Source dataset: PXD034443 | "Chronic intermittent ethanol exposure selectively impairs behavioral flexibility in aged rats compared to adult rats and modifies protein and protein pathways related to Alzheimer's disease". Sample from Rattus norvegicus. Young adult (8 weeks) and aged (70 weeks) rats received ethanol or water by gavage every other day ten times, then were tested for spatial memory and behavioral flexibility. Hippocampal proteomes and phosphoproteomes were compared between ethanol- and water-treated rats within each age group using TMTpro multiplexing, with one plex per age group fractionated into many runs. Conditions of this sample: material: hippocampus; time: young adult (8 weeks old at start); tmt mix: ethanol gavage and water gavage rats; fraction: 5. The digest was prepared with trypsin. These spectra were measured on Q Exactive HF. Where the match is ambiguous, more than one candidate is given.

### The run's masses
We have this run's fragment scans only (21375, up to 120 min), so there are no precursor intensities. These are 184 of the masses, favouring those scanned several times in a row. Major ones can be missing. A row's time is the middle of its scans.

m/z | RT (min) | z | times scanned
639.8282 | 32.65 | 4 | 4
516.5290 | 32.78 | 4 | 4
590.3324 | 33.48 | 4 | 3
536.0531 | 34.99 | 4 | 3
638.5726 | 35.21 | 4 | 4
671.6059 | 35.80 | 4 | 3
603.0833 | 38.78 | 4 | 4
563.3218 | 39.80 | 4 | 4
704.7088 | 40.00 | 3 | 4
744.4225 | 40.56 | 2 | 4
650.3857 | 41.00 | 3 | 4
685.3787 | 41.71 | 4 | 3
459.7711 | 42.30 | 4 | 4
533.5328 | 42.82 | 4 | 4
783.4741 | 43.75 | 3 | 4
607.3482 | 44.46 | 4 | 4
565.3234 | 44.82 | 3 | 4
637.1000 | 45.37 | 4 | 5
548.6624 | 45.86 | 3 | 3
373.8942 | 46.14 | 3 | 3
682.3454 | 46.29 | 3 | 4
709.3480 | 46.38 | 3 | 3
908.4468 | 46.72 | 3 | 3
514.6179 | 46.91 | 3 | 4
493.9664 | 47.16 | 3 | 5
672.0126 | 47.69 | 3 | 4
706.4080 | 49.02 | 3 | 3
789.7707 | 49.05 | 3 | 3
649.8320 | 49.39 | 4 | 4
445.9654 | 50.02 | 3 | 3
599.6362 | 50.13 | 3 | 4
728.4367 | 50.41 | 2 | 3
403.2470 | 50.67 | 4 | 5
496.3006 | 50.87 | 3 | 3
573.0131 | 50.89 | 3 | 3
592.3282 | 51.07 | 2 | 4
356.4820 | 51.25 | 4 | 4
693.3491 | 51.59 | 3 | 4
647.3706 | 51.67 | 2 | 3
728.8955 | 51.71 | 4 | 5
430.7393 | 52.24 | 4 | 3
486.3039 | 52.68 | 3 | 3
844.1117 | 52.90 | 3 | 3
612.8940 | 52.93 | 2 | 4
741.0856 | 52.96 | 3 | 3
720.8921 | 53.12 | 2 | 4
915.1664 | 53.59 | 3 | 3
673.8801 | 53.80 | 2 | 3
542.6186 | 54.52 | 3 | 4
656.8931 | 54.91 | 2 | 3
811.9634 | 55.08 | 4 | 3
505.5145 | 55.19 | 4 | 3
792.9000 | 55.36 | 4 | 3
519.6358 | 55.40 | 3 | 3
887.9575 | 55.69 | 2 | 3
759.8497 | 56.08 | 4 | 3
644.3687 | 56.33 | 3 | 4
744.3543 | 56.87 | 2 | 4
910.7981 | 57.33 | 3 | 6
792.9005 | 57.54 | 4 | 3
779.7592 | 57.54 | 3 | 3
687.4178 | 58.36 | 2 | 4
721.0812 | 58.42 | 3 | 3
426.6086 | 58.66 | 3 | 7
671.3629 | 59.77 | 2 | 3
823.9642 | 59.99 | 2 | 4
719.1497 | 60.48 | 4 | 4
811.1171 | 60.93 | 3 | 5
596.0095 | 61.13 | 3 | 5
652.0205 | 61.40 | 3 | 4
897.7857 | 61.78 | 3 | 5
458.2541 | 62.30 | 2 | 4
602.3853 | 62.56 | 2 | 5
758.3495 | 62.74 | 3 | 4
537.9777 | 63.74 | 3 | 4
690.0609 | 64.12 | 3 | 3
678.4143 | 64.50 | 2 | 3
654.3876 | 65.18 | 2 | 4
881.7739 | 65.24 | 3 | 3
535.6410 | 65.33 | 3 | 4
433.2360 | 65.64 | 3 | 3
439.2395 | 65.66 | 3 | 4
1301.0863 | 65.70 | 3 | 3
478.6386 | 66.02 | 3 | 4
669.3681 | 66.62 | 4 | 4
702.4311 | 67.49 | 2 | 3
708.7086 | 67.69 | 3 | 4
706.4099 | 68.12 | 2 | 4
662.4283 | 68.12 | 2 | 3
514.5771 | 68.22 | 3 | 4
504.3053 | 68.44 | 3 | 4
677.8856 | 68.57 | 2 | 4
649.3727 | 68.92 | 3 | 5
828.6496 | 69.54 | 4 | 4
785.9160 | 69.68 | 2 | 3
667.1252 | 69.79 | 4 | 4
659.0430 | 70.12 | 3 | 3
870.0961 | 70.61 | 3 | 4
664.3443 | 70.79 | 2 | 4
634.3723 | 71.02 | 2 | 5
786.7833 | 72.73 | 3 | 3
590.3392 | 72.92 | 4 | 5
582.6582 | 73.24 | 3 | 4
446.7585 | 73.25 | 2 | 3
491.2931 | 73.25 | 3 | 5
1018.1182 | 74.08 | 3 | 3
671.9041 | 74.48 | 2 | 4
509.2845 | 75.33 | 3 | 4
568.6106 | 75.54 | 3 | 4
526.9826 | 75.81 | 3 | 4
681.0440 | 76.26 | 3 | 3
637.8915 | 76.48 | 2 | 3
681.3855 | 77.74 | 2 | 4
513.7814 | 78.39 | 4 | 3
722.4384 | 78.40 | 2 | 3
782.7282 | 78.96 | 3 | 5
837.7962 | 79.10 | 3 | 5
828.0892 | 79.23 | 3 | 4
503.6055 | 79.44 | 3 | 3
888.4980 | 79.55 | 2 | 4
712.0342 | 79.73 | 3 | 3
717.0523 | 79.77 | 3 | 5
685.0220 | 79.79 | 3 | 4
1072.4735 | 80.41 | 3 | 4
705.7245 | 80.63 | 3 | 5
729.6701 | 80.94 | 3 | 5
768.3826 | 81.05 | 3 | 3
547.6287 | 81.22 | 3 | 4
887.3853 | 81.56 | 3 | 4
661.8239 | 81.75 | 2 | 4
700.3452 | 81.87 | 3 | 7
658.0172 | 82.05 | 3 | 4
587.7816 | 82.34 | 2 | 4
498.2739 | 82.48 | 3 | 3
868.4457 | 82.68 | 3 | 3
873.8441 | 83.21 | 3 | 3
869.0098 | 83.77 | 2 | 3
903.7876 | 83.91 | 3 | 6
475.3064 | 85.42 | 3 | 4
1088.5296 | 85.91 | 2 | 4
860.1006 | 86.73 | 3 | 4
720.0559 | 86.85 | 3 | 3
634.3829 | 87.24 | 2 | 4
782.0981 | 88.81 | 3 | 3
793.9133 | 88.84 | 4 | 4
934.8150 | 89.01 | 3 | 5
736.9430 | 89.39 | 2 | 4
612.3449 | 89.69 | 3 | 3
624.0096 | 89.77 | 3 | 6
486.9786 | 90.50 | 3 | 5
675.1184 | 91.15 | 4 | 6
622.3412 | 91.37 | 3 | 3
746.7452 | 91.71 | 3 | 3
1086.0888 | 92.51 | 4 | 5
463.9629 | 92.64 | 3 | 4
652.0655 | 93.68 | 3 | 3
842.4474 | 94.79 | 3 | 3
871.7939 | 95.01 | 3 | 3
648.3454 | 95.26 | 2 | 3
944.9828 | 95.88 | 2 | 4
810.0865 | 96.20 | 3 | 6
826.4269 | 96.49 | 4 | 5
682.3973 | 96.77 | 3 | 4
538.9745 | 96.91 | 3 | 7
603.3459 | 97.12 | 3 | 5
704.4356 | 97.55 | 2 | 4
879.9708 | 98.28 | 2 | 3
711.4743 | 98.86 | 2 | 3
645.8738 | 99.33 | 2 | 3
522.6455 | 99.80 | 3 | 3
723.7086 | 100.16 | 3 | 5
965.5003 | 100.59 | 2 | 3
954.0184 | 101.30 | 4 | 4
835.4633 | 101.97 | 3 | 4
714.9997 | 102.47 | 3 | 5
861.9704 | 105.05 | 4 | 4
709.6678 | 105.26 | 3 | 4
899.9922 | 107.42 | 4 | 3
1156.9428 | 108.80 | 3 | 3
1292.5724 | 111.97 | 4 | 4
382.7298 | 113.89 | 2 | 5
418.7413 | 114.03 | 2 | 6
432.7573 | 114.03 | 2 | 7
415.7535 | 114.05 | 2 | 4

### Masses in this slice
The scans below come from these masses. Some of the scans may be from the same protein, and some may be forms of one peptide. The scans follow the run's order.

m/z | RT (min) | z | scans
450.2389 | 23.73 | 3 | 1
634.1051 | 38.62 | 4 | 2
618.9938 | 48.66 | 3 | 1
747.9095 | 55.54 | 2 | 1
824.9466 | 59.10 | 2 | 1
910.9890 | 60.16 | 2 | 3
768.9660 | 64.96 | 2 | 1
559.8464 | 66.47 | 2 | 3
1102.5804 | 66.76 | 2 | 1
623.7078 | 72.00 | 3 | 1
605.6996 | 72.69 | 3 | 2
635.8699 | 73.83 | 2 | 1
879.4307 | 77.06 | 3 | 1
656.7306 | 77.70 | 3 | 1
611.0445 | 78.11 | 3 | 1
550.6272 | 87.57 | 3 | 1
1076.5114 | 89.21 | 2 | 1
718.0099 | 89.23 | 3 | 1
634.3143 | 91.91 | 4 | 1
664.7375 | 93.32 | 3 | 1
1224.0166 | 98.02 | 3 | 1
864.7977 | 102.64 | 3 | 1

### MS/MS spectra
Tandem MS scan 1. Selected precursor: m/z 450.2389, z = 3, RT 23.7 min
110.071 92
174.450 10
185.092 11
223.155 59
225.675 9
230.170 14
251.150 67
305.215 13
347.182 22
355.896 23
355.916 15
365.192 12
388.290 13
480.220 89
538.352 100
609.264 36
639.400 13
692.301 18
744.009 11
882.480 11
Candidate: HLNDETTSK(+304.21)
Match probability: 99%
From: Fam49b protein (Cyrib, B2GUZ9)
Peaks accounted for: Imm-H at 110.071, a2 at 223.155, b2 at 251.150, intact tag at 305.215, b3-18 at 347.182, b3 at 365.192, b4 at 480.220, y2 at 538.352, b5 at 609.264, y3 at 639.400, b6-18 at 692.301

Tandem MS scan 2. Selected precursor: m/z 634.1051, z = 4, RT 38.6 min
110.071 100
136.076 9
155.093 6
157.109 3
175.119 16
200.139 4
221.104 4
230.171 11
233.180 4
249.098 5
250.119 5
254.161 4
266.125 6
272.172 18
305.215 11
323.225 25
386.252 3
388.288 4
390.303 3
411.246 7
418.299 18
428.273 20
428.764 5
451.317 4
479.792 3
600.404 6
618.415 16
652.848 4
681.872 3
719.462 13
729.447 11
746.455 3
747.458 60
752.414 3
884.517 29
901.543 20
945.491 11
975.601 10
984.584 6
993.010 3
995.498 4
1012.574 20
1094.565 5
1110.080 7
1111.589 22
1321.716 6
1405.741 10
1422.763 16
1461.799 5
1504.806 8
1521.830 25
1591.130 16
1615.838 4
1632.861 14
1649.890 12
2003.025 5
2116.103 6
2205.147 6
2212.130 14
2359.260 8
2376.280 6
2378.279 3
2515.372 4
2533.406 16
Candidate: (+304.21)-LLSEHQVTSSGDK(+304.21)DRPR
Match probability: 99%
From: Tyrosine-protein kinase (Abl2, F1M0N1)
Peaks accounted for: Imm-H at 110.071, y1-18 at 157.109, y1 at 175.119, y2-18 at 254.161, internal-HQ at 266.125, y2 at 272.172, intact tag at 305.215, a1 at 390.303, y3-17 at 411.246, b1 at 418.299, y3 at 428.273, y5-17^2 at 479.792, b3-18 at 600.404, b3 at 618.415, y9-17^2 at 652.848, a4 at 719.462, b4-18 at 729.447, b4 at 747.458, y11-18^2 at 752.414, b5 at 884.517, y5 at 975.601, a6 at 984.584, y15-18^2 at 993.010, b6 at 1012.574, y9 at 1321.716, y10-17 at 1405.741, y10 at 1422.763, y11-17 at 1504.806, y11 at 1521.830, y12-17 at 1632.861, y12 at 1649.890, y15 at 2003.025, y16 at 2116.103, prec at 2533.406

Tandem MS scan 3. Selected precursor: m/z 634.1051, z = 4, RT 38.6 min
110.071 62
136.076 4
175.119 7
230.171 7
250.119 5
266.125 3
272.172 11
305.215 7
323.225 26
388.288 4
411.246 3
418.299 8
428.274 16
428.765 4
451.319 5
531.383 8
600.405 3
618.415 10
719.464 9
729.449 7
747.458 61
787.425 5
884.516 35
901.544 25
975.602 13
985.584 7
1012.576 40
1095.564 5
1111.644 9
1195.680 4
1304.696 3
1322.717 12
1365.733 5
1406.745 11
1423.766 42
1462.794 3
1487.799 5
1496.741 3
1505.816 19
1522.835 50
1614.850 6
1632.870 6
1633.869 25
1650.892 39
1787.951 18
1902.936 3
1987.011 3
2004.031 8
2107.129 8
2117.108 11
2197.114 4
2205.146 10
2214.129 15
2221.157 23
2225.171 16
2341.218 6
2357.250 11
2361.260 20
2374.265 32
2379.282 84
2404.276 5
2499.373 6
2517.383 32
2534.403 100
The same precursor as scan 2 and at about the same time. Shared peaks include that scan's b3, b4, b5, b6, y1, y2, y3 and y5.
Candidate: (+304.21)-LLSEHQVTSSGDK(+304.21)DRPR
Match probability: 99%
From: Tyrosine-protein kinase (Abl2, F1M0N1)
Peaks accounted for: Imm-H at 110.071, y1 at 175.119, y2 at 272.172, intact tag at 305.215, y3-17 at 411.246, b1 at 418.299, y3 at 428.274, b2 at 531.383, b3-18 at 600.405, b3 at 618.415, a4 at 719.464, b4-18 at 729.449, b4 at 747.458, b5 at 884.516, y5 at 975.602, b6 at 1012.576, b7 at 1111.644, y9-17 at 1304.696, y12-17 at 1632.870

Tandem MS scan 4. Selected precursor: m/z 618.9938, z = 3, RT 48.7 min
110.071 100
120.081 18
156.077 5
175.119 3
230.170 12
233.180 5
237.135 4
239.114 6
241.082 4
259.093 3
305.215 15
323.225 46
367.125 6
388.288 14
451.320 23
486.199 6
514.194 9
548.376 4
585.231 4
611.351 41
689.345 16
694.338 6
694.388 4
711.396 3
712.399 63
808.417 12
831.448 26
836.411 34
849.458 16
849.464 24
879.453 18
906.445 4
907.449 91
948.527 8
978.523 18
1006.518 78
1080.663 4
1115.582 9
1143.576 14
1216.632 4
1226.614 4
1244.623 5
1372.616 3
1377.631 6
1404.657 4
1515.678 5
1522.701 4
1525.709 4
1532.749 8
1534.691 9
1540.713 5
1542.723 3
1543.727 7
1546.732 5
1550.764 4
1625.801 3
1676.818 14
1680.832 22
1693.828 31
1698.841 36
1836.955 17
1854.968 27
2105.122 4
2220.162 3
Candidate: (+304.21)-Q(-17.03)GESFAVHTC(+57.02)K(+304.21)
Match probability: 70%
Alternatives: none of these, probability 30%
From: WD repeat domain 20 (Wdr20, A0A8I6A891), if the peptide is right
Peaks accounted for: Imm-H at 110.071, Imm-F at 120.081, internal-VH at 237.135, internal-HT at 239.114, intact tag at 305.215, y1 at 451.320, y2 at 611.351, b4 at 689.345, y3-18 at 694.388, y3 at 712.399, a5 at 808.417, y4-18 at 831.448, b5 at 836.411, y4 at 849.458, a6 at 879.453, b6 at 907.449, y5 at 948.527, a7 at 978.523, b7 at 1006.518, a8 at 1115.582, b8 at 1143.576, a9 at 1216.632, b9-18 at 1226.614, b9 at 1244.623, b10 at 1404.657, prec at 1854.968

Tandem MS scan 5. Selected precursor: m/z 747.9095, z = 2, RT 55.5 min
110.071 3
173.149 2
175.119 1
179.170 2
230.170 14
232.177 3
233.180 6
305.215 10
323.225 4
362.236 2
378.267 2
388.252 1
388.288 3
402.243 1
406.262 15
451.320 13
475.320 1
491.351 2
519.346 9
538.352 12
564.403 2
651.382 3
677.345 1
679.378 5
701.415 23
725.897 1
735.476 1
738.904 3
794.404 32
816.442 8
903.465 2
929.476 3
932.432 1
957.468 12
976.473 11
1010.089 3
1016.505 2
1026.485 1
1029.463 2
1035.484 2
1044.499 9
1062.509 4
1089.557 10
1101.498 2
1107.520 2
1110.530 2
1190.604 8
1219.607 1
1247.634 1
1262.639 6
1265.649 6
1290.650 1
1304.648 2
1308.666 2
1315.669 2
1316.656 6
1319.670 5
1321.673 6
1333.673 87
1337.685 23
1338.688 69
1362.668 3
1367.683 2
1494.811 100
Candidate: (+304.21)-TLC(+57.02)DYSK(+304.21)
Match probability: 99%
From: Protein arginine N-methyltransferase 5 (Prmt5, A6KGU5)
Peaks accounted for: intact tag at 305.215, a1 at 378.267, b1 at 406.262, y1 at 451.320, a2 at 491.351, b2 at 519.346, y2 at 538.352, a3 at 651.382, b3 at 679.378, y3 at 701.415, prec-18^2 at 738.904, b4 at 794.404, y4 at 816.442, a5 at 929.476, b5 at 957.468, y5 at 976.473, a6 at 1016.505, b6-18 at 1026.485, b6 at 1044.499, y6 at 1089.557, prec at 1494.811

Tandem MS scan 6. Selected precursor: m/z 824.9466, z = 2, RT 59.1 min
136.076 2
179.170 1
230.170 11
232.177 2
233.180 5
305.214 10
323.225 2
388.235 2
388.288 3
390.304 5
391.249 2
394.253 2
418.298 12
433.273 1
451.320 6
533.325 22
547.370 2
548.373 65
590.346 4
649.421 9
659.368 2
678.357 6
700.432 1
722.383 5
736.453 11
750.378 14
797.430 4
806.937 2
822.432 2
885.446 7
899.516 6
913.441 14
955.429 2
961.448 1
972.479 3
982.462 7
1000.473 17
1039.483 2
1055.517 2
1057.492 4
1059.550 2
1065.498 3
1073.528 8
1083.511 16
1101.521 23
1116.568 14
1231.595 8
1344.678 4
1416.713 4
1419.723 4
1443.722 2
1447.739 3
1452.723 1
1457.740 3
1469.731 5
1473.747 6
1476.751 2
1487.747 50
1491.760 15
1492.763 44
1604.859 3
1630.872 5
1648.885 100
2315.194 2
Candidate: (+304.21)-LDGC(+57.02)YSTPK(+304.21)
Match probability: 99%
From: Alpha-N-acetylgalactosaminidase (Naga, Q66H12)
Peaks accounted for: Imm-Y at 136.076, intact tag at 305.214, a1 at 390.304, b1 at 418.298, y1 at 451.320, b2 at 533.325, y2 at 548.373, b3 at 590.346, y3 at 649.421, a4 at 722.383, y4 at 736.453, b4 at 750.378, a5 at 885.446, y5 at 899.516, b5 at 913.441, a6 at 972.479, b6-18 at 982.462, b6 at 1000.473, y6 at 1059.550, a7 at 1073.528, b7-18 at 1083.511, b7 at 1101.521, y7 at 1116.568, y8 at 1231.595, prec at 1648.885

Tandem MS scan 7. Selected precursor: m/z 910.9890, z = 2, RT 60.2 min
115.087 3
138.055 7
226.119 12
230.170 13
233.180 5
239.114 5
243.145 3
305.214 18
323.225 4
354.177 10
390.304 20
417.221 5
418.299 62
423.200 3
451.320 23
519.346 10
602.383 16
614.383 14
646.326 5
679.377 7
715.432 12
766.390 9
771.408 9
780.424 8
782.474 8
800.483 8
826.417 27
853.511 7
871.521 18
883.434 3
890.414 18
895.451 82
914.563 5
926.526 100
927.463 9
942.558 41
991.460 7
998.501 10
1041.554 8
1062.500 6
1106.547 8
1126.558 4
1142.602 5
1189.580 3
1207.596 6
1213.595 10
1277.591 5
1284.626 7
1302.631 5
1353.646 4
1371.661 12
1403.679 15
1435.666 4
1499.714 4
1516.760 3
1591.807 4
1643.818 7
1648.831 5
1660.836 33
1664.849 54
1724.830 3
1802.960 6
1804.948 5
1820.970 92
Candidate: (+304.21)-ITC(+57.02)TDPNTYK(+304.21)
Match probability: 99%
From: Aggrecan core protein (Acan, P07897)
Peaks accounted for: intact tag at 305.214, a1 at 390.304, b1 at 418.299, y1 at 451.320, b2 at 519.346, y2 at 614.383, b3 at 679.377, y3 at 715.432, b4 at 780.424, b5 at 895.451, y5 at 926.526, y6 at 1041.554, b7 at 1106.547, y7 at 1142.602, b8-18 at 1189.580, b8 at 1207.596, y8-18 at 1284.626, y8 at 1302.631, y9 at 1403.679, prec at 1820.970

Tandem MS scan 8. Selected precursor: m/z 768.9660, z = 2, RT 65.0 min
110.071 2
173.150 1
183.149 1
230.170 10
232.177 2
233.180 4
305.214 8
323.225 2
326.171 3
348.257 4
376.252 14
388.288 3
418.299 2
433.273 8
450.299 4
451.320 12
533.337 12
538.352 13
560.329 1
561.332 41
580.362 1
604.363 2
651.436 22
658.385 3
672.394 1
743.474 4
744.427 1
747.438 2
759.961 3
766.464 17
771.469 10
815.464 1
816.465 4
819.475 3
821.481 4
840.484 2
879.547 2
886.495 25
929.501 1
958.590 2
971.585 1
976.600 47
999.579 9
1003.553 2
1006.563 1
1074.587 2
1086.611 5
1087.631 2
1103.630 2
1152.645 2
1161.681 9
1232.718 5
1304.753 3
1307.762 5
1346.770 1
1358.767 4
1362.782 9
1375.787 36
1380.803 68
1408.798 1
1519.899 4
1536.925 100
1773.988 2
Candidate: (+304.21)-AGQPIDLSK(+304.21)
Match probability: 99%
From: Coiled-coil and C2 domain-containing protein 1B (Cc2d1b, Q5FVK6)
Peaks accounted for: intact tag at 305.214, internal-PID at 326.171, a1 at 348.257, b1 at 376.252, b2 at 433.273, y1 at 451.320, a3 at 533.337, y2 at 538.352, b3 at 561.332, y3 at 651.436, b4 at 658.385, a5 at 743.474, prec-18^2 at 759.961, y4 at 766.464, b5 at 771.469, y5 at 879.547, b6 at 886.495, y6-18 at 958.590, a7 at 971.585, y6 at 976.600, b7 at 999.579, b8 at 1086.611, y7-17 at 1087.631, y8 at 1161.681, prec at 1536.925

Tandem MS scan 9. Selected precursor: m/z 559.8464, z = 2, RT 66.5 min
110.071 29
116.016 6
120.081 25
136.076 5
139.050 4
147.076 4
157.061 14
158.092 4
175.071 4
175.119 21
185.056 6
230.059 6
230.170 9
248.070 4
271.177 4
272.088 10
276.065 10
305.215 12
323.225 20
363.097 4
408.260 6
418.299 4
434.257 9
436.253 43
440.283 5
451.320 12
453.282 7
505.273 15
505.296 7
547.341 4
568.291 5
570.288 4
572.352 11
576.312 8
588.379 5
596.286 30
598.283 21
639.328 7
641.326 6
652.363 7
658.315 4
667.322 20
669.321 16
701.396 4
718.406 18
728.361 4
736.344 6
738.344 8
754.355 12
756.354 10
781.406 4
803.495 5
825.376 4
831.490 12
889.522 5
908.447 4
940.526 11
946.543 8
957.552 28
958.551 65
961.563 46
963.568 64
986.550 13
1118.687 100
Candidate: (+304.21)-LENGLLR
Match probability: 55%
Alternatives: (+304.21)-IENGLIR, probability 5%; none of these, probability 40%
Leucine and isoleucine cannot be told apart here.
From: Alpha-N-acetylgalactosaminidase (Naga, Q66H12), if the peptide is right
Peaks accounted for, taking the likeliest candidate: y1-17 at 158.092, y1 at 175.119, y2-17 at 271.177, intact tag at 305.215, b1 at 418.299, b2 at 547.341, y5 at 572.352, y6 at 701.396, b4 at 718.406, a5 at 803.495, b5 at 831.490, prec at 1118.687

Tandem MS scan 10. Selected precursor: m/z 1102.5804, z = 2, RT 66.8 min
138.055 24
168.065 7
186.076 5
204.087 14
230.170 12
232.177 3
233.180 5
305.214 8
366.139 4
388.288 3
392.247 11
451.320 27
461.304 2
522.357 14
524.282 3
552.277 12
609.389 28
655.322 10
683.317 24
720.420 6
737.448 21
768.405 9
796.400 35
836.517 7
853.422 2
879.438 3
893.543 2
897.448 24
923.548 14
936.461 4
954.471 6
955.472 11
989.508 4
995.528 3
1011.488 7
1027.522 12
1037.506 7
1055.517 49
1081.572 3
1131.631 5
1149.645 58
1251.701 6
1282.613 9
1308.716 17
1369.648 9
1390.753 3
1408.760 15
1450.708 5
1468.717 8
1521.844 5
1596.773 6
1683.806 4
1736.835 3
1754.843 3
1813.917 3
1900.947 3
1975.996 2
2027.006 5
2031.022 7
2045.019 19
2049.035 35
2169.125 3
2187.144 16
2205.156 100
Candidate: (+304.21)-SC(+57.02)MLTGTPESVQSAK(+304.21)
Match probability: 99%
From: Far upstream element-binding protein 1 (Fubp1, Q32PX7)
Peaks accounted for: intact tag at 305.214, b1 at 392.247, y1 at 451.320, y2 at 522.357, a2 at 524.282, b2 at 552.277, y3 at 609.389, a3 at 655.322, b3 at 683.317, y4-17 at 720.420, y4 at 737.448, a4 at 768.405, b4 at 796.400, y5 at 836.517, b5-18 at 879.438, b5 at 897.448, y6 at 923.548, b6-18 at 936.461, b6 at 954.471, a7 at 1027.522, b7-18 at 1037.506, b7 at 1055.517, y8-18 at 1131.631, y8 at 1149.645, y11-18 at 1390.753, y11 at 1408.760, y12 at 1521.844

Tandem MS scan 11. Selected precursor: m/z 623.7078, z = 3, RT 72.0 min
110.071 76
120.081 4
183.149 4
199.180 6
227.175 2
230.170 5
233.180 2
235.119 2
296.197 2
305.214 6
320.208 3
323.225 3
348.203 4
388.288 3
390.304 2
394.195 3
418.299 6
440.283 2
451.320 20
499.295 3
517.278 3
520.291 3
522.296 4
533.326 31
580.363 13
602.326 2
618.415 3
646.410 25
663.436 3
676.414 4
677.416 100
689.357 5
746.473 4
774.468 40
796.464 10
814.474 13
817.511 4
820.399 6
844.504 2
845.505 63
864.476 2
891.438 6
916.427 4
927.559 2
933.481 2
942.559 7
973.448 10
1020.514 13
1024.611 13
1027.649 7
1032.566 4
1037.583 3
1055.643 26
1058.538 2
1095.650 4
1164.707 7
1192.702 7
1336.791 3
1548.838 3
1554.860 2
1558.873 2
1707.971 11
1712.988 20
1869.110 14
Candidate: (+304.21)-LDIQAPLHPEK(+304.21)
Match probability: 99%
From: Mitochondrial disaggregase (Clpb, Q9WTT2)
Peaks accounted for: Imm-H at 110.071, internal-HP at 235.119, intact tag at 305.214, internal-PLH at 348.203, a1 at 390.304, b1 at 418.299, y1 at 451.320, b2 at 533.326, y2 at 580.363, a3 at 618.415, b3 at 646.410, y3 at 677.416, a4 at 746.473, b4 at 774.468, y4-18 at 796.464, y4 at 814.474, a5 at 817.511, b5 at 845.505, y5 at 927.559, b6 at 942.559, y6 at 1024.611, a7 at 1027.649, b7 at 1055.643, y7 at 1095.650, a8 at 1164.707, b8 at 1192.702, y9 at 1336.791, prec at 1869.110

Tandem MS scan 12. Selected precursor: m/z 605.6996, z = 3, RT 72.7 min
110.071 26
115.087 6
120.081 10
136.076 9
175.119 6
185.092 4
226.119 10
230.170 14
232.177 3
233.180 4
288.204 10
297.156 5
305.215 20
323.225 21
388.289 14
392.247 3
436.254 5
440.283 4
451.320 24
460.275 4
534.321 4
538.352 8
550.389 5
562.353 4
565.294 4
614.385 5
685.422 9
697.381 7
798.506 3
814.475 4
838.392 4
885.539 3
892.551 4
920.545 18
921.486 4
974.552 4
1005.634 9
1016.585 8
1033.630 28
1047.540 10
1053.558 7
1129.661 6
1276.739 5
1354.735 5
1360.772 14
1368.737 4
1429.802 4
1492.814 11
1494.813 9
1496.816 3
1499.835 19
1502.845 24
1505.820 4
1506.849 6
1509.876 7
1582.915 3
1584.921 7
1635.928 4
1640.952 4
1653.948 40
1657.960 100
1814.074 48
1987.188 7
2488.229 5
Candidate: not identified

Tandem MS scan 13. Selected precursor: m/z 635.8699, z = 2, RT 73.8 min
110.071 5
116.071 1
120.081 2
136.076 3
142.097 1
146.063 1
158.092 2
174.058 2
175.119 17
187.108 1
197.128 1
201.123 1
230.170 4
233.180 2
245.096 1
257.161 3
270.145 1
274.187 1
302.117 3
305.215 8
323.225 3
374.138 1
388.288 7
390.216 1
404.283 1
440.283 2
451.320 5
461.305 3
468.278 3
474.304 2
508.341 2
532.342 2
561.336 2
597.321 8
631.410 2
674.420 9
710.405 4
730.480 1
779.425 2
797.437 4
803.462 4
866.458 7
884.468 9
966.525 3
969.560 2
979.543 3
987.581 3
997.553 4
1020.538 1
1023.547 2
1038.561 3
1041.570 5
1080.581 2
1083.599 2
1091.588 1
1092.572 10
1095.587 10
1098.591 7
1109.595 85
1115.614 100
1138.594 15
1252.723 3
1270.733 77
Candidate: (+304.21)-YEISSLVR
Match probability: 99%
From: Aggrecan core protein (Acan, P07897)
Peaks accounted for: Imm-Y at 136.076, y1-17 at 158.092, y1 at 175.119, y2-17 at 257.161, y2 at 274.187, intact tag at 305.215, a1 at 440.283, b1 at 468.278, y4 at 474.304, y5 at 561.336, b2 at 597.321, y6 at 674.420, b3 at 710.405, b4-18 at 779.425, b4 at 797.437, y7 at 803.462, b5-18 at 866.458, b5 at 884.468, a6 at 969.560, b6-18 at 979.543, b6 at 997.553, prec at 1270.733

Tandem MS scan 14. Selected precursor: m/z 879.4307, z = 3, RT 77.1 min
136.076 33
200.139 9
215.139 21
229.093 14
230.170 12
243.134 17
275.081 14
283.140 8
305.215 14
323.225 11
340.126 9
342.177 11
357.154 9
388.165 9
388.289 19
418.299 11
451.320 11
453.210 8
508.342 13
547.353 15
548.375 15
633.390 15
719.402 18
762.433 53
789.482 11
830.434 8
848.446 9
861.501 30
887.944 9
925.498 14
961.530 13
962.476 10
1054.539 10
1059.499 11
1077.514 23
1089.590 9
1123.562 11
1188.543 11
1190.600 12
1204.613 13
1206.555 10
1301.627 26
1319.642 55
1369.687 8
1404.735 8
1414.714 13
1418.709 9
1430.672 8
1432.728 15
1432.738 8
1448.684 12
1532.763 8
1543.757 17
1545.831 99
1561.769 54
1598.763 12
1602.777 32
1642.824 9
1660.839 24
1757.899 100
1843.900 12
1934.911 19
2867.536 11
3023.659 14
Candidate: LEGGK(+304.21)GDQDDLEVNC(+57.02)LQNNLT
Match probability: 99%
From: Chondroitin sulfate proteoglycan 5 (Cspg5, Q9ERQ6)
Peaks accounted for: a2 at 215.139, b2 at 243.134, intact tag at 305.215, internal-NNL at 342.177, internal-QNN at 357.154, internal-NC(+57.02)L at 388.165, internal-GGK(+304.21) at 547.353, b5 at 789.482, b14^2 at 887.944, b7 at 961.530, b8 at 1089.590, b9 at 1204.613, b10-18 at 1301.627, b10 at 1319.642, a11 at 1404.735, b11-18 at 1414.714, b11 at 1432.728, b12-18 at 1543.757, b12 at 1561.769, b13-18 at 1642.824, b13 at 1660.839, b15 at 1934.911

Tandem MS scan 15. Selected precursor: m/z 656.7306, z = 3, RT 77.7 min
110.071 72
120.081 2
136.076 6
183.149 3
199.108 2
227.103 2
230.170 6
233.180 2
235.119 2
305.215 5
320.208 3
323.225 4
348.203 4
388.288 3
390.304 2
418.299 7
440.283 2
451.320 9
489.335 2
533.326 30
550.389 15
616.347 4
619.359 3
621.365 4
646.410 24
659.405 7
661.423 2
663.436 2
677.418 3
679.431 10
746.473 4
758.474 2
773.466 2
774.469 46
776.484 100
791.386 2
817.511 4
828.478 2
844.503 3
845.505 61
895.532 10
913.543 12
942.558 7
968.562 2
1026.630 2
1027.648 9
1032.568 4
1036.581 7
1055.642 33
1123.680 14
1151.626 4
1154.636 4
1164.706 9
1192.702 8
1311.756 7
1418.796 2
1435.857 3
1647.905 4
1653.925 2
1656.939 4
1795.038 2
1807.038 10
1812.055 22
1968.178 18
Relative to scan 11, the neutral mass is about 99.07 Da heavier. Recurring here: that scan's b1, b2, b3, b4, b5, b6, b7 and b8. Moved by the same mass: scan 11's y1 to 550.389 (y2 here), y2 to 679.431 (y3 here), y3 to 776.484 (y4 here), y4 to 913.543 (y5 here), y5 to 1026.630 (y6 here).
Candidate: (+304.21)-LDIQAPLHPEK(+304.21)V
Match probability: 99%
From: Mitochondrial disaggregase (Clpb, Q9WTT2)
Peaks accounted for: Imm-H at 110.071, internal-PE-28 at 199.108, internal-PE at 227.103, internal-HP at 235.119, intact tag at 305.215, internal-PLH at 348.203, a1 at 390.304, b1 at 418.299, b2 at 533.326, y2 at 550.389, b3 at 646.410, internal-PEK(+304.21) at 659.405, y3-18 at 661.423, y3 at 679.431, a4 at 746.473, y4-18 at 758.474, b4 at 774.469, y4 at 776.484, a5 at 817.511, b5-17 at 828.478, b5 at 845.505, y5-18 at 895.532, y5 at 913.543, b6 at 942.558, y6 at 1026.630, a7 at 1027.648, b7 at 1055.642, y7 at 1123.680, a8 at 1164.706, b8 at 1192.702, b10 at 1418.796, y10 at 1435.857, prec at 1968.178

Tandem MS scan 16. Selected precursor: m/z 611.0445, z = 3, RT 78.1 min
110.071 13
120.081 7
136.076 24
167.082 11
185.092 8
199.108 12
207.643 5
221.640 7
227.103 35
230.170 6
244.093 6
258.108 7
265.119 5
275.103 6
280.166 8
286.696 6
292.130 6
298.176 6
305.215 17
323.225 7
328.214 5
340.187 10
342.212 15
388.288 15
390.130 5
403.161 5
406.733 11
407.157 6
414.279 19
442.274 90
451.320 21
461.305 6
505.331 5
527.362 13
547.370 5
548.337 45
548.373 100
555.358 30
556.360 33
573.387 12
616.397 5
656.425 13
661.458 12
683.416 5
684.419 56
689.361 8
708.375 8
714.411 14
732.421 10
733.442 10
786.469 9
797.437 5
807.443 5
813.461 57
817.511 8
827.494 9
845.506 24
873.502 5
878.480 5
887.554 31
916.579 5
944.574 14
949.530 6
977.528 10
Candidate: DK(+304.21)PSLVPELPK(+304.21)
Match probability: 99%
From: Chondroitin sulfate proteoglycan 5 (Cspg5, Q9ERQ6)
Peaks accounted for: internal-PSL-18 at 280.166, internal-PSL at 298.176, intact tag at 305.215, internal-PEL at 340.187, y1 at 451.320, b2 at 548.337, y2 at 548.373, y3 at 661.458, b4-18 at 714.411, b4 at 732.421, a5 at 817.511, b5-18 at 827.494, b5 at 845.506, y5 at 887.554, a6 at 916.579, b6 at 944.574

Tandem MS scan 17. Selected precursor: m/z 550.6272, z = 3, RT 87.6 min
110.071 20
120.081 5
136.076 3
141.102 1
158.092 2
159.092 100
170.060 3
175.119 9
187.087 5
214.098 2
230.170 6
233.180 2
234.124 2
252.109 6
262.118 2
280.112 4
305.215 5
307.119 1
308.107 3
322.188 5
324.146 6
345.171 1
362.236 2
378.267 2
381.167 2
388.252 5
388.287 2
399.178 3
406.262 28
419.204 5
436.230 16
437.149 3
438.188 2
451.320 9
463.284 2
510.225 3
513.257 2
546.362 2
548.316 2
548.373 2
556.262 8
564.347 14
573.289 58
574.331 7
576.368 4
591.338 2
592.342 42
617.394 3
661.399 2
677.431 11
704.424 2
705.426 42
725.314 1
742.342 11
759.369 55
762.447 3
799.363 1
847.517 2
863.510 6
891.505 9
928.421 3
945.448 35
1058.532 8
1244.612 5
Candidate: (+304.21)-TWLWWHNFR
Match probability: 99%
From: Protein arginine N-methyltransferase 5 (Prmt5, A6KGU5)
Peaks accounted for: Imm-H at 110.071, Imm-F at 120.081, y1-17 at 158.092, Imm-W at 159.092, y1 at 175.119, internal-NF-28 at 234.124, internal-HN at 252.109, internal-NF at 262.118, intact tag at 305.215, y2 at 322.188, internal-WH at 324.146, a1 at 378.267, internal-HNF at 399.178, b1 at 406.262, y3-17 at 419.204, y3 at 436.230, internal-WHN at 438.188, internal-WWH at 510.225, y4-17 at 556.262, a2 at 564.347, y4 at 573.289, b2-18 at 574.331, b2 at 592.342, a3 at 677.431, b3 at 705.426, y5-17 at 742.342, y5 at 759.369, a4 at 863.510, b4 at 891.505, y6-17 at 928.421, y6 at 945.448, y7 at 1058.532, y8 at 1244.612

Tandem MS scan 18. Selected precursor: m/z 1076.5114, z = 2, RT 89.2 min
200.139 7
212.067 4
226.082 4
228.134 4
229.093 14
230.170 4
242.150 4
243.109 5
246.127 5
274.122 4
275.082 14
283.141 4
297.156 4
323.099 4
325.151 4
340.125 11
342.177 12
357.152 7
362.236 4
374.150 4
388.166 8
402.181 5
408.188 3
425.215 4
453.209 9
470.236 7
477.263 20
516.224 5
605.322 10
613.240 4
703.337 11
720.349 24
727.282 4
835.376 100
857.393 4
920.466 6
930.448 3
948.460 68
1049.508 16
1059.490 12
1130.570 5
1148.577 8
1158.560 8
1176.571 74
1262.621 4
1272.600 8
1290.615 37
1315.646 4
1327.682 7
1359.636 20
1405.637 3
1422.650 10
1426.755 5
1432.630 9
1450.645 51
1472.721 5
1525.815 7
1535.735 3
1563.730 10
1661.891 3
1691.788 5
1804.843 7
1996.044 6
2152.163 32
Compared with scan 14, the neutral mass is about 484.26 Da lighter. Shifted by that mass: that scan's b7 to 477.263 (b2 here), b8 to 605.322 (b3 here), b9 to 720.349 (b4 here), b10 to 835.376 (b5 here), b11 to 948.460 (b6 here).
Candidate: (+304.21)-GDQDDLEVNC(+57.02)LQNNLT
Match probability: 99%
From: Chondroitin sulfate proteoglycan 5 (Cspg5, Q9ERQ6)
Peaks accounted for: internal-NL-28 at 200.139, internal-NL at 228.134, internal-NN at 229.093, internal-LQ at 242.150, internal-QN at 243.109, internal-C(+57.02)L-28 at 246.127, internal-C(+57.02)L at 274.122, internal-NC(+57.02) at 275.082, internal-NNL at 342.177, internal-QNN at 357.152, b1 at 362.236, internal-VNC(+57.02) at 374.150, internal-NC(+57.02)L at 388.166, internal-C(+57.02)LQ at 402.181, internal-LQNN at 470.236, b2 at 477.263, internal-NC(+57.02)LQ at 516.224, b3 at 605.322, b4 at 720.349, b5 at 835.376, a6 at 920.466, b6-18 at 930.448, b6 at 948.460, b7-18 at 1059.490, a8 at 1148.577, b8-18 at 1158.560, b8 at 1176.571, a9 at 1262.621, b9-18 at 1272.600, b9 at 1290.615, a10 at 1422.650, b10-18 at 1432.630, b10 at 1450.645, a11 at 1535.735, b11 at 1563.730, b12 at 1691.788

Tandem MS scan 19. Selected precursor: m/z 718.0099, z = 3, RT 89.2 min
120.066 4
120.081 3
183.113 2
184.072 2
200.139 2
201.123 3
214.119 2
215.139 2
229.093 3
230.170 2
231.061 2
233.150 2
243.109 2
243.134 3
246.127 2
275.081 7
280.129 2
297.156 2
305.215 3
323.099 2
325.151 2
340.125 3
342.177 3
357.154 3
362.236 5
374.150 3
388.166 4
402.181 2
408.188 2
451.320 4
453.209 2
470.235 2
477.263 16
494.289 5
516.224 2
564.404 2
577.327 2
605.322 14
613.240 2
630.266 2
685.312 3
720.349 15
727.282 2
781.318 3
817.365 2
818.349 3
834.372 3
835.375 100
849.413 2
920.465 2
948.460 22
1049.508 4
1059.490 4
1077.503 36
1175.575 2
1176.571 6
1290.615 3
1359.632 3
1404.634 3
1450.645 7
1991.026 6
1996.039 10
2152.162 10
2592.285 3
Same neutral mass as scan 18, in a different charge state and at about the same time. Shared peaks include scan 18's b2, b3, b4, b5, b6, b8, b9 and b10.
Candidate: (+304.21)-GDQDDLEVNC(+57.02)LQNNLT
Match probability: 99%
From: Chondroitin sulfate proteoglycan 5 (Cspg5, Q9ERQ6)
Peaks accounted for: y1 at 120.066, internal-VN at 214.119, y2-18 at 215.139, internal-NN at 229.093, internal-DD at 231.061, y2 at 233.150, internal-QN at 243.109, internal-LE at 243.134, internal-NC(+57.02) at 275.081, intact tag at 305.215, internal-NNL at 342.177, internal-QNN at 357.154, b1 at 362.236, internal-VNC(+57.02) at 374.150, internal-NC(+57.02)L at 388.166, internal-C(+57.02)LQ at 402.181, internal-LQNN at 470.235, b2 at 477.263, internal-NC(+57.02)LQ at 516.224, a3 at 577.327, b3 at 605.322, b4 at 720.349, b5-18 at 817.365, b5-17 at 818.349, b5 at 835.375, a6 at 920.465, b6 at 948.460, a7 at 1049.508, b7-18 at 1059.490, b7 at 1077.503, b8 at 1176.571, b9 at 1290.615, b10 at 1450.645

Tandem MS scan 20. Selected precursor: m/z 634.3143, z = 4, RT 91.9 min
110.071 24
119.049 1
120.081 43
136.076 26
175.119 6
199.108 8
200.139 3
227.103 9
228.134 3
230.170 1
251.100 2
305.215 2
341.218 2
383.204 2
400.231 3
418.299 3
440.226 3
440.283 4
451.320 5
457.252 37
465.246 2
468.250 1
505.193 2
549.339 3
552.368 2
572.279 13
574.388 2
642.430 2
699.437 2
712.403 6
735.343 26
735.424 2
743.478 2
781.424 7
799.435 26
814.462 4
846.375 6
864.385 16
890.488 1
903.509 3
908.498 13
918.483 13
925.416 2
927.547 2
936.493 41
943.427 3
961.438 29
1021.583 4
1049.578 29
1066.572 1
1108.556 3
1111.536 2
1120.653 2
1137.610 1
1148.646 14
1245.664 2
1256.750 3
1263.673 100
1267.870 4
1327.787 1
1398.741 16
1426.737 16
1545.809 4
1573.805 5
Candidate: (+304.21)-IMYSHLVDYFPEYDGPQR
Match probability: 99%
From: Guanine nucleotide-binding protein G(q) subunit alpha (Gnaq, P82471)
Peaks accounted for: Imm-H at 110.071, Imm-F at 120.081, Imm-Y at 136.076, y1 at 175.119, internal-PE-28 at 199.108, internal-PE at 227.103, intact tag at 305.215, y3-17 at 383.204, y3 at 400.231, b1 at 418.299, y4-17 at 440.226, y4 at 457.252, internal-HLVD at 465.246, internal-PEYD at 505.193, b2 at 549.339, y5 at 572.279, b3 at 712.403, y6 at 735.343, b4-18 at 781.424, b4 at 799.435, y7-18 at 846.375, y7 at 864.385, a5 at 908.498, b5-18 at 918.483, b5 at 936.493, y8-18 at 943.427, y8 at 961.438, a6 at 1021.583, b6 at 1049.578, a7 at 1120.653, b7 at 1148.646, b8-18 at 1245.664, b8 at 1263.673, a9 at 1398.741, b9 at 1426.737, a10 at 1545.809, b10 at 1573.805

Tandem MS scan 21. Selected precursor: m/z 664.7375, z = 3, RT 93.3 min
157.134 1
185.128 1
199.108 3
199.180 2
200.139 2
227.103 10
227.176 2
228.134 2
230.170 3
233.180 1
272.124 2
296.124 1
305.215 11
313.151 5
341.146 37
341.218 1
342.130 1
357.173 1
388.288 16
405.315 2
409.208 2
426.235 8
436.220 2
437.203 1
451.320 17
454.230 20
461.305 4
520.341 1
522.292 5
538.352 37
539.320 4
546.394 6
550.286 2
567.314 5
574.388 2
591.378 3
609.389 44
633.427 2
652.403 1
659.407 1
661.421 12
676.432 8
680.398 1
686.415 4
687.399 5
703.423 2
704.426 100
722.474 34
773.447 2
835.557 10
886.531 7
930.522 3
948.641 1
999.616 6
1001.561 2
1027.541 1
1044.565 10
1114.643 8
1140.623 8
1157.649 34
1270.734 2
Candidate: (+304.21)-LSSLNQD(-18.01)LLSALK(+304.21)
Match probability: 25%
Alternatives: (+304.21)-LS(-18.01)SLNQDLLSALK(+304.21), probability 10%; (+304.21)-LSS(-18.01)LNQDLLSALK(+304.21), probability 10%; none of these, probability 55%
Localization is not certain.
From: Dystrophin (Dmd, P11530), if the peptide is right
Peaks accounted for, taking the likeliest candidate: intact tag at 305.215, y1 at 451.320, y2-18 at 546.394, y4 at 722.474, y5 at 835.557, b6-17 at 930.522, y6 at 948.641, b7-17 at 1027.541, b7 at 1044.565, b8-17 at 1140.623, b8 at 1157.649, b9 at 1270.734

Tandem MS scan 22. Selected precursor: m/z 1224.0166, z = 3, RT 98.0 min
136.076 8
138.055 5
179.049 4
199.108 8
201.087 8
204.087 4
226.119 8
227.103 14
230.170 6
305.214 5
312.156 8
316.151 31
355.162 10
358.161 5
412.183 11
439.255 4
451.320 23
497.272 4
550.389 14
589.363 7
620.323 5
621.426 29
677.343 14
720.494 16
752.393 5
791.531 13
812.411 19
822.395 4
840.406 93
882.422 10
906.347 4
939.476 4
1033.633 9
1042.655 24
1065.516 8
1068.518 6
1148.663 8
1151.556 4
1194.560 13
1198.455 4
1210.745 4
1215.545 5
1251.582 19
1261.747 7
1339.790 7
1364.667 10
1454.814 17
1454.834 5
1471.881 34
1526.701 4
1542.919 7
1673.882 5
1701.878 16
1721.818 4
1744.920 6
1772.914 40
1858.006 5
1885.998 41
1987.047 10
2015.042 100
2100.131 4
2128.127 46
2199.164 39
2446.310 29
Candidate: (+304.21)-ASFK(+304.21)PAEDSC(+57.02)ALELAPILDNQAVAVK(+304.21)
Match probability: 99%
From: Podocalyxin (Podxl, Q9WTQ2)
Peaks accounted for: internal-AE at 201.087, intact tag at 305.214, internal-PILD at 439.255, y1 at 451.320, y2 at 550.389, y3 at 621.426, y4 at 720.494, y5 at 791.531, y7 at 1033.633, b4 at 1042.655, y8 at 1148.663, b6 at 1210.745, y9 at 1261.747, b7 at 1339.790, b8 at 1454.814, y11 at 1471.881, y12 at 1542.919, a10 at 1673.882, b10 at 1701.878, a11 at 1744.920, b11 at 1772.914, a12 at 1858.006, b12 at 1885.998, a13 at 1987.047, b13 at 2015.042, a14 at 2100.131, b14 at 2128.127, b15 at 2199.164

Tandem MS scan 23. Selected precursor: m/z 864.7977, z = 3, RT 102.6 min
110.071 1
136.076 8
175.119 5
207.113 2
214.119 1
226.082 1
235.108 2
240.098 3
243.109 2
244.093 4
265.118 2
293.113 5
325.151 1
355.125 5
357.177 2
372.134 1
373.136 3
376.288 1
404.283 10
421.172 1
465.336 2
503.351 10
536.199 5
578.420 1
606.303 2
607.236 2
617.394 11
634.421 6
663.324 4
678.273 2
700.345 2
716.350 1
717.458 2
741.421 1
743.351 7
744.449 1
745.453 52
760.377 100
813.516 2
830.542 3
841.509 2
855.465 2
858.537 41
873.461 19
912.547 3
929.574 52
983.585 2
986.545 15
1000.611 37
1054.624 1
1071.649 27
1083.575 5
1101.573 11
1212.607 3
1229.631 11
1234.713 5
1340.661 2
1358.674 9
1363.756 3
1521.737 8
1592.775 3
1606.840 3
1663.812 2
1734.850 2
Candidate: (+304.21)-VVNQLAAAYEQDLLPGGC(+57.02)TLR
Match probability: 99%
From: Mitochondrial disaggregase (Clpb, Q9WTT2)
Peaks accounted for: Imm-Y at 136.076, y1 at 175.119, internal-AY-28 at 207.113, internal-VN at 214.119, internal-AY at 235.108, internal-NQ at 243.109, internal-QD at 244.093, internal-YE-28 at 265.118, internal-YE at 293.113, internal-EQD-18 at 355.125, internal-QDL at 357.177, internal-PGGC(+57.02) at 372.134, internal-EQD at 373.136, a1 at 376.288, b1 at 404.283, internal-YEQ at 421.172, b2 at 503.351, internal-YEQD at 536.199, y5 at 606.303, b3 at 617.394, y6 at 663.324, a4 at 717.458, y7-17 at 743.351, b4 at 745.453, y7 at 760.377, a5 at 830.542, b5-17 at 841.509, b5 at 858.537, y8 at 873.461, b6-17 at 912.547, b6 at 929.574, b7-17 at 983.585, y9 at 986.545, b7 at 1000.611, b8-17 at 1054.624, b8 at 1071.649, y10 at 1101.573, y11-17 at 1212.607, y11 at 1229.631, b9 at 1234.713, y12-18 at 1340.661, y12 at 1358.674, b10 at 1363.756, y13 at 1521.737, y14 at 1592.775, b12 at 1606.840, y15 at 1663.812, y16 at 1734.850

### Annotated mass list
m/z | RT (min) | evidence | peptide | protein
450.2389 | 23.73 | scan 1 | HLNDETTSK(+304.21) | Cyrib
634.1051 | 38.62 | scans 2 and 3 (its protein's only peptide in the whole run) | (+304.21)-LLSEHQVTSSGDK(+304.21)DRPR | Abl2 (rests on one peptide)
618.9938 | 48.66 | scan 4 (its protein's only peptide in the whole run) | (+304.21)-Q(-17.03)GESFAVHTC(+57.02)K(+304.21) (uncertain) | Wdr20, if the peptide is right (rests on one peptide)
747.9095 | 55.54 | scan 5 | (+304.21)-TLC(+57.02)DYSK(+304.21) | Prmt5
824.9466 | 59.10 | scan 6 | (+304.21)-LDGC(+57.02)YSTPK(+304.21) | Naga
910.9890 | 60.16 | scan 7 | (+304.21)-ITC(+57.02)TDPNTYK(+304.21) | Acan
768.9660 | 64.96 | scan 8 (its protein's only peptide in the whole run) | (+304.21)-AGQPIDLSK(+304.21) | Cc2d1b (rests on one peptide)
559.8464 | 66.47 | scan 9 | (+304.21)-LENGLLR (uncertain) | Naga, if the peptide is right
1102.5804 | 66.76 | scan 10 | (+304.21)-SC(+57.02)MLTGTPESVQSAK(+304.21) | Fubp1
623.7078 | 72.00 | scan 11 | (+304.21)-LDIQAPLHPEK(+304.21) | Clpb
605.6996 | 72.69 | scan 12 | no label | -
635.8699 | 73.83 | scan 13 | (+304.21)-YEISSLVR | Acan
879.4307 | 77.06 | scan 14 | LEGGK(+304.21)GDQDDLEVNC(+57.02)LQNNLT | Cspg5
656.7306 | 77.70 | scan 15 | (+304.21)-LDIQAPLHPEK(+304.21)V | Clpb
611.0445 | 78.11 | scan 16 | DK(+304.21)PSLVPELPK(+304.21) | Cspg5
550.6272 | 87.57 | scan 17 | (+304.21)-TWLWWHNFR | Prmt5
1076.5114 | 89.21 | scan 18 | (+304.21)-GDQDDLEVNC(+57.02)LQNNLT | Cspg5
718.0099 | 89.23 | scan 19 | (+304.21)-GDQDDLEVNC(+57.02)LQNNLT | Cspg5
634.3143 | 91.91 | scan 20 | (+304.21)-IMYSHLVDYFPEYDGPQR | Gnaq
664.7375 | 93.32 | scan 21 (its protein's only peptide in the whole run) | (+304.21)-LSSLNQD(-18.01)LLSALK(+304.21) (only a guess) | Dmd, if the peptide is right (rests on one peptide)
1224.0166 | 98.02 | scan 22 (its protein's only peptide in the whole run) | (+304.21)-ASFK(+304.21)PAEDSC(+57.02)ALELAPILDNQAVAVK(+304.21) | Podxl (rests on one peptide)
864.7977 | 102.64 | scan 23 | (+304.21)-VVNQLAAAYEQDLLPGGC(+57.02)TLR | Clpb

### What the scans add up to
- Scans 5 and 17: 2 peptides of Protein arginine N-methyltransferase 5 (Prmt5, A6KGU5). These scans cover residues 185-200 of its 637 residues.
- Scans 7 and 13: 2 peptides of Aggrecan core protein (Acan, P07897). These scans cover residues 2060-2067 and 2095-2104 of its 2124 residues.
- Scans 11, 15 and 23: 3 peptides of Mitochondrial disaggregase (Clpb, Q9WTT2). These scans cover residues 600-620 and 662-673 of its 677 residues.
- Scans 14, 16, 18 and 19: 3 peptides of Chondroitin sulfate proteoglycan 5 (Cspg5, Q9ERQ6). These scans cover residues 165-175 and 551-571 of its 571 residues.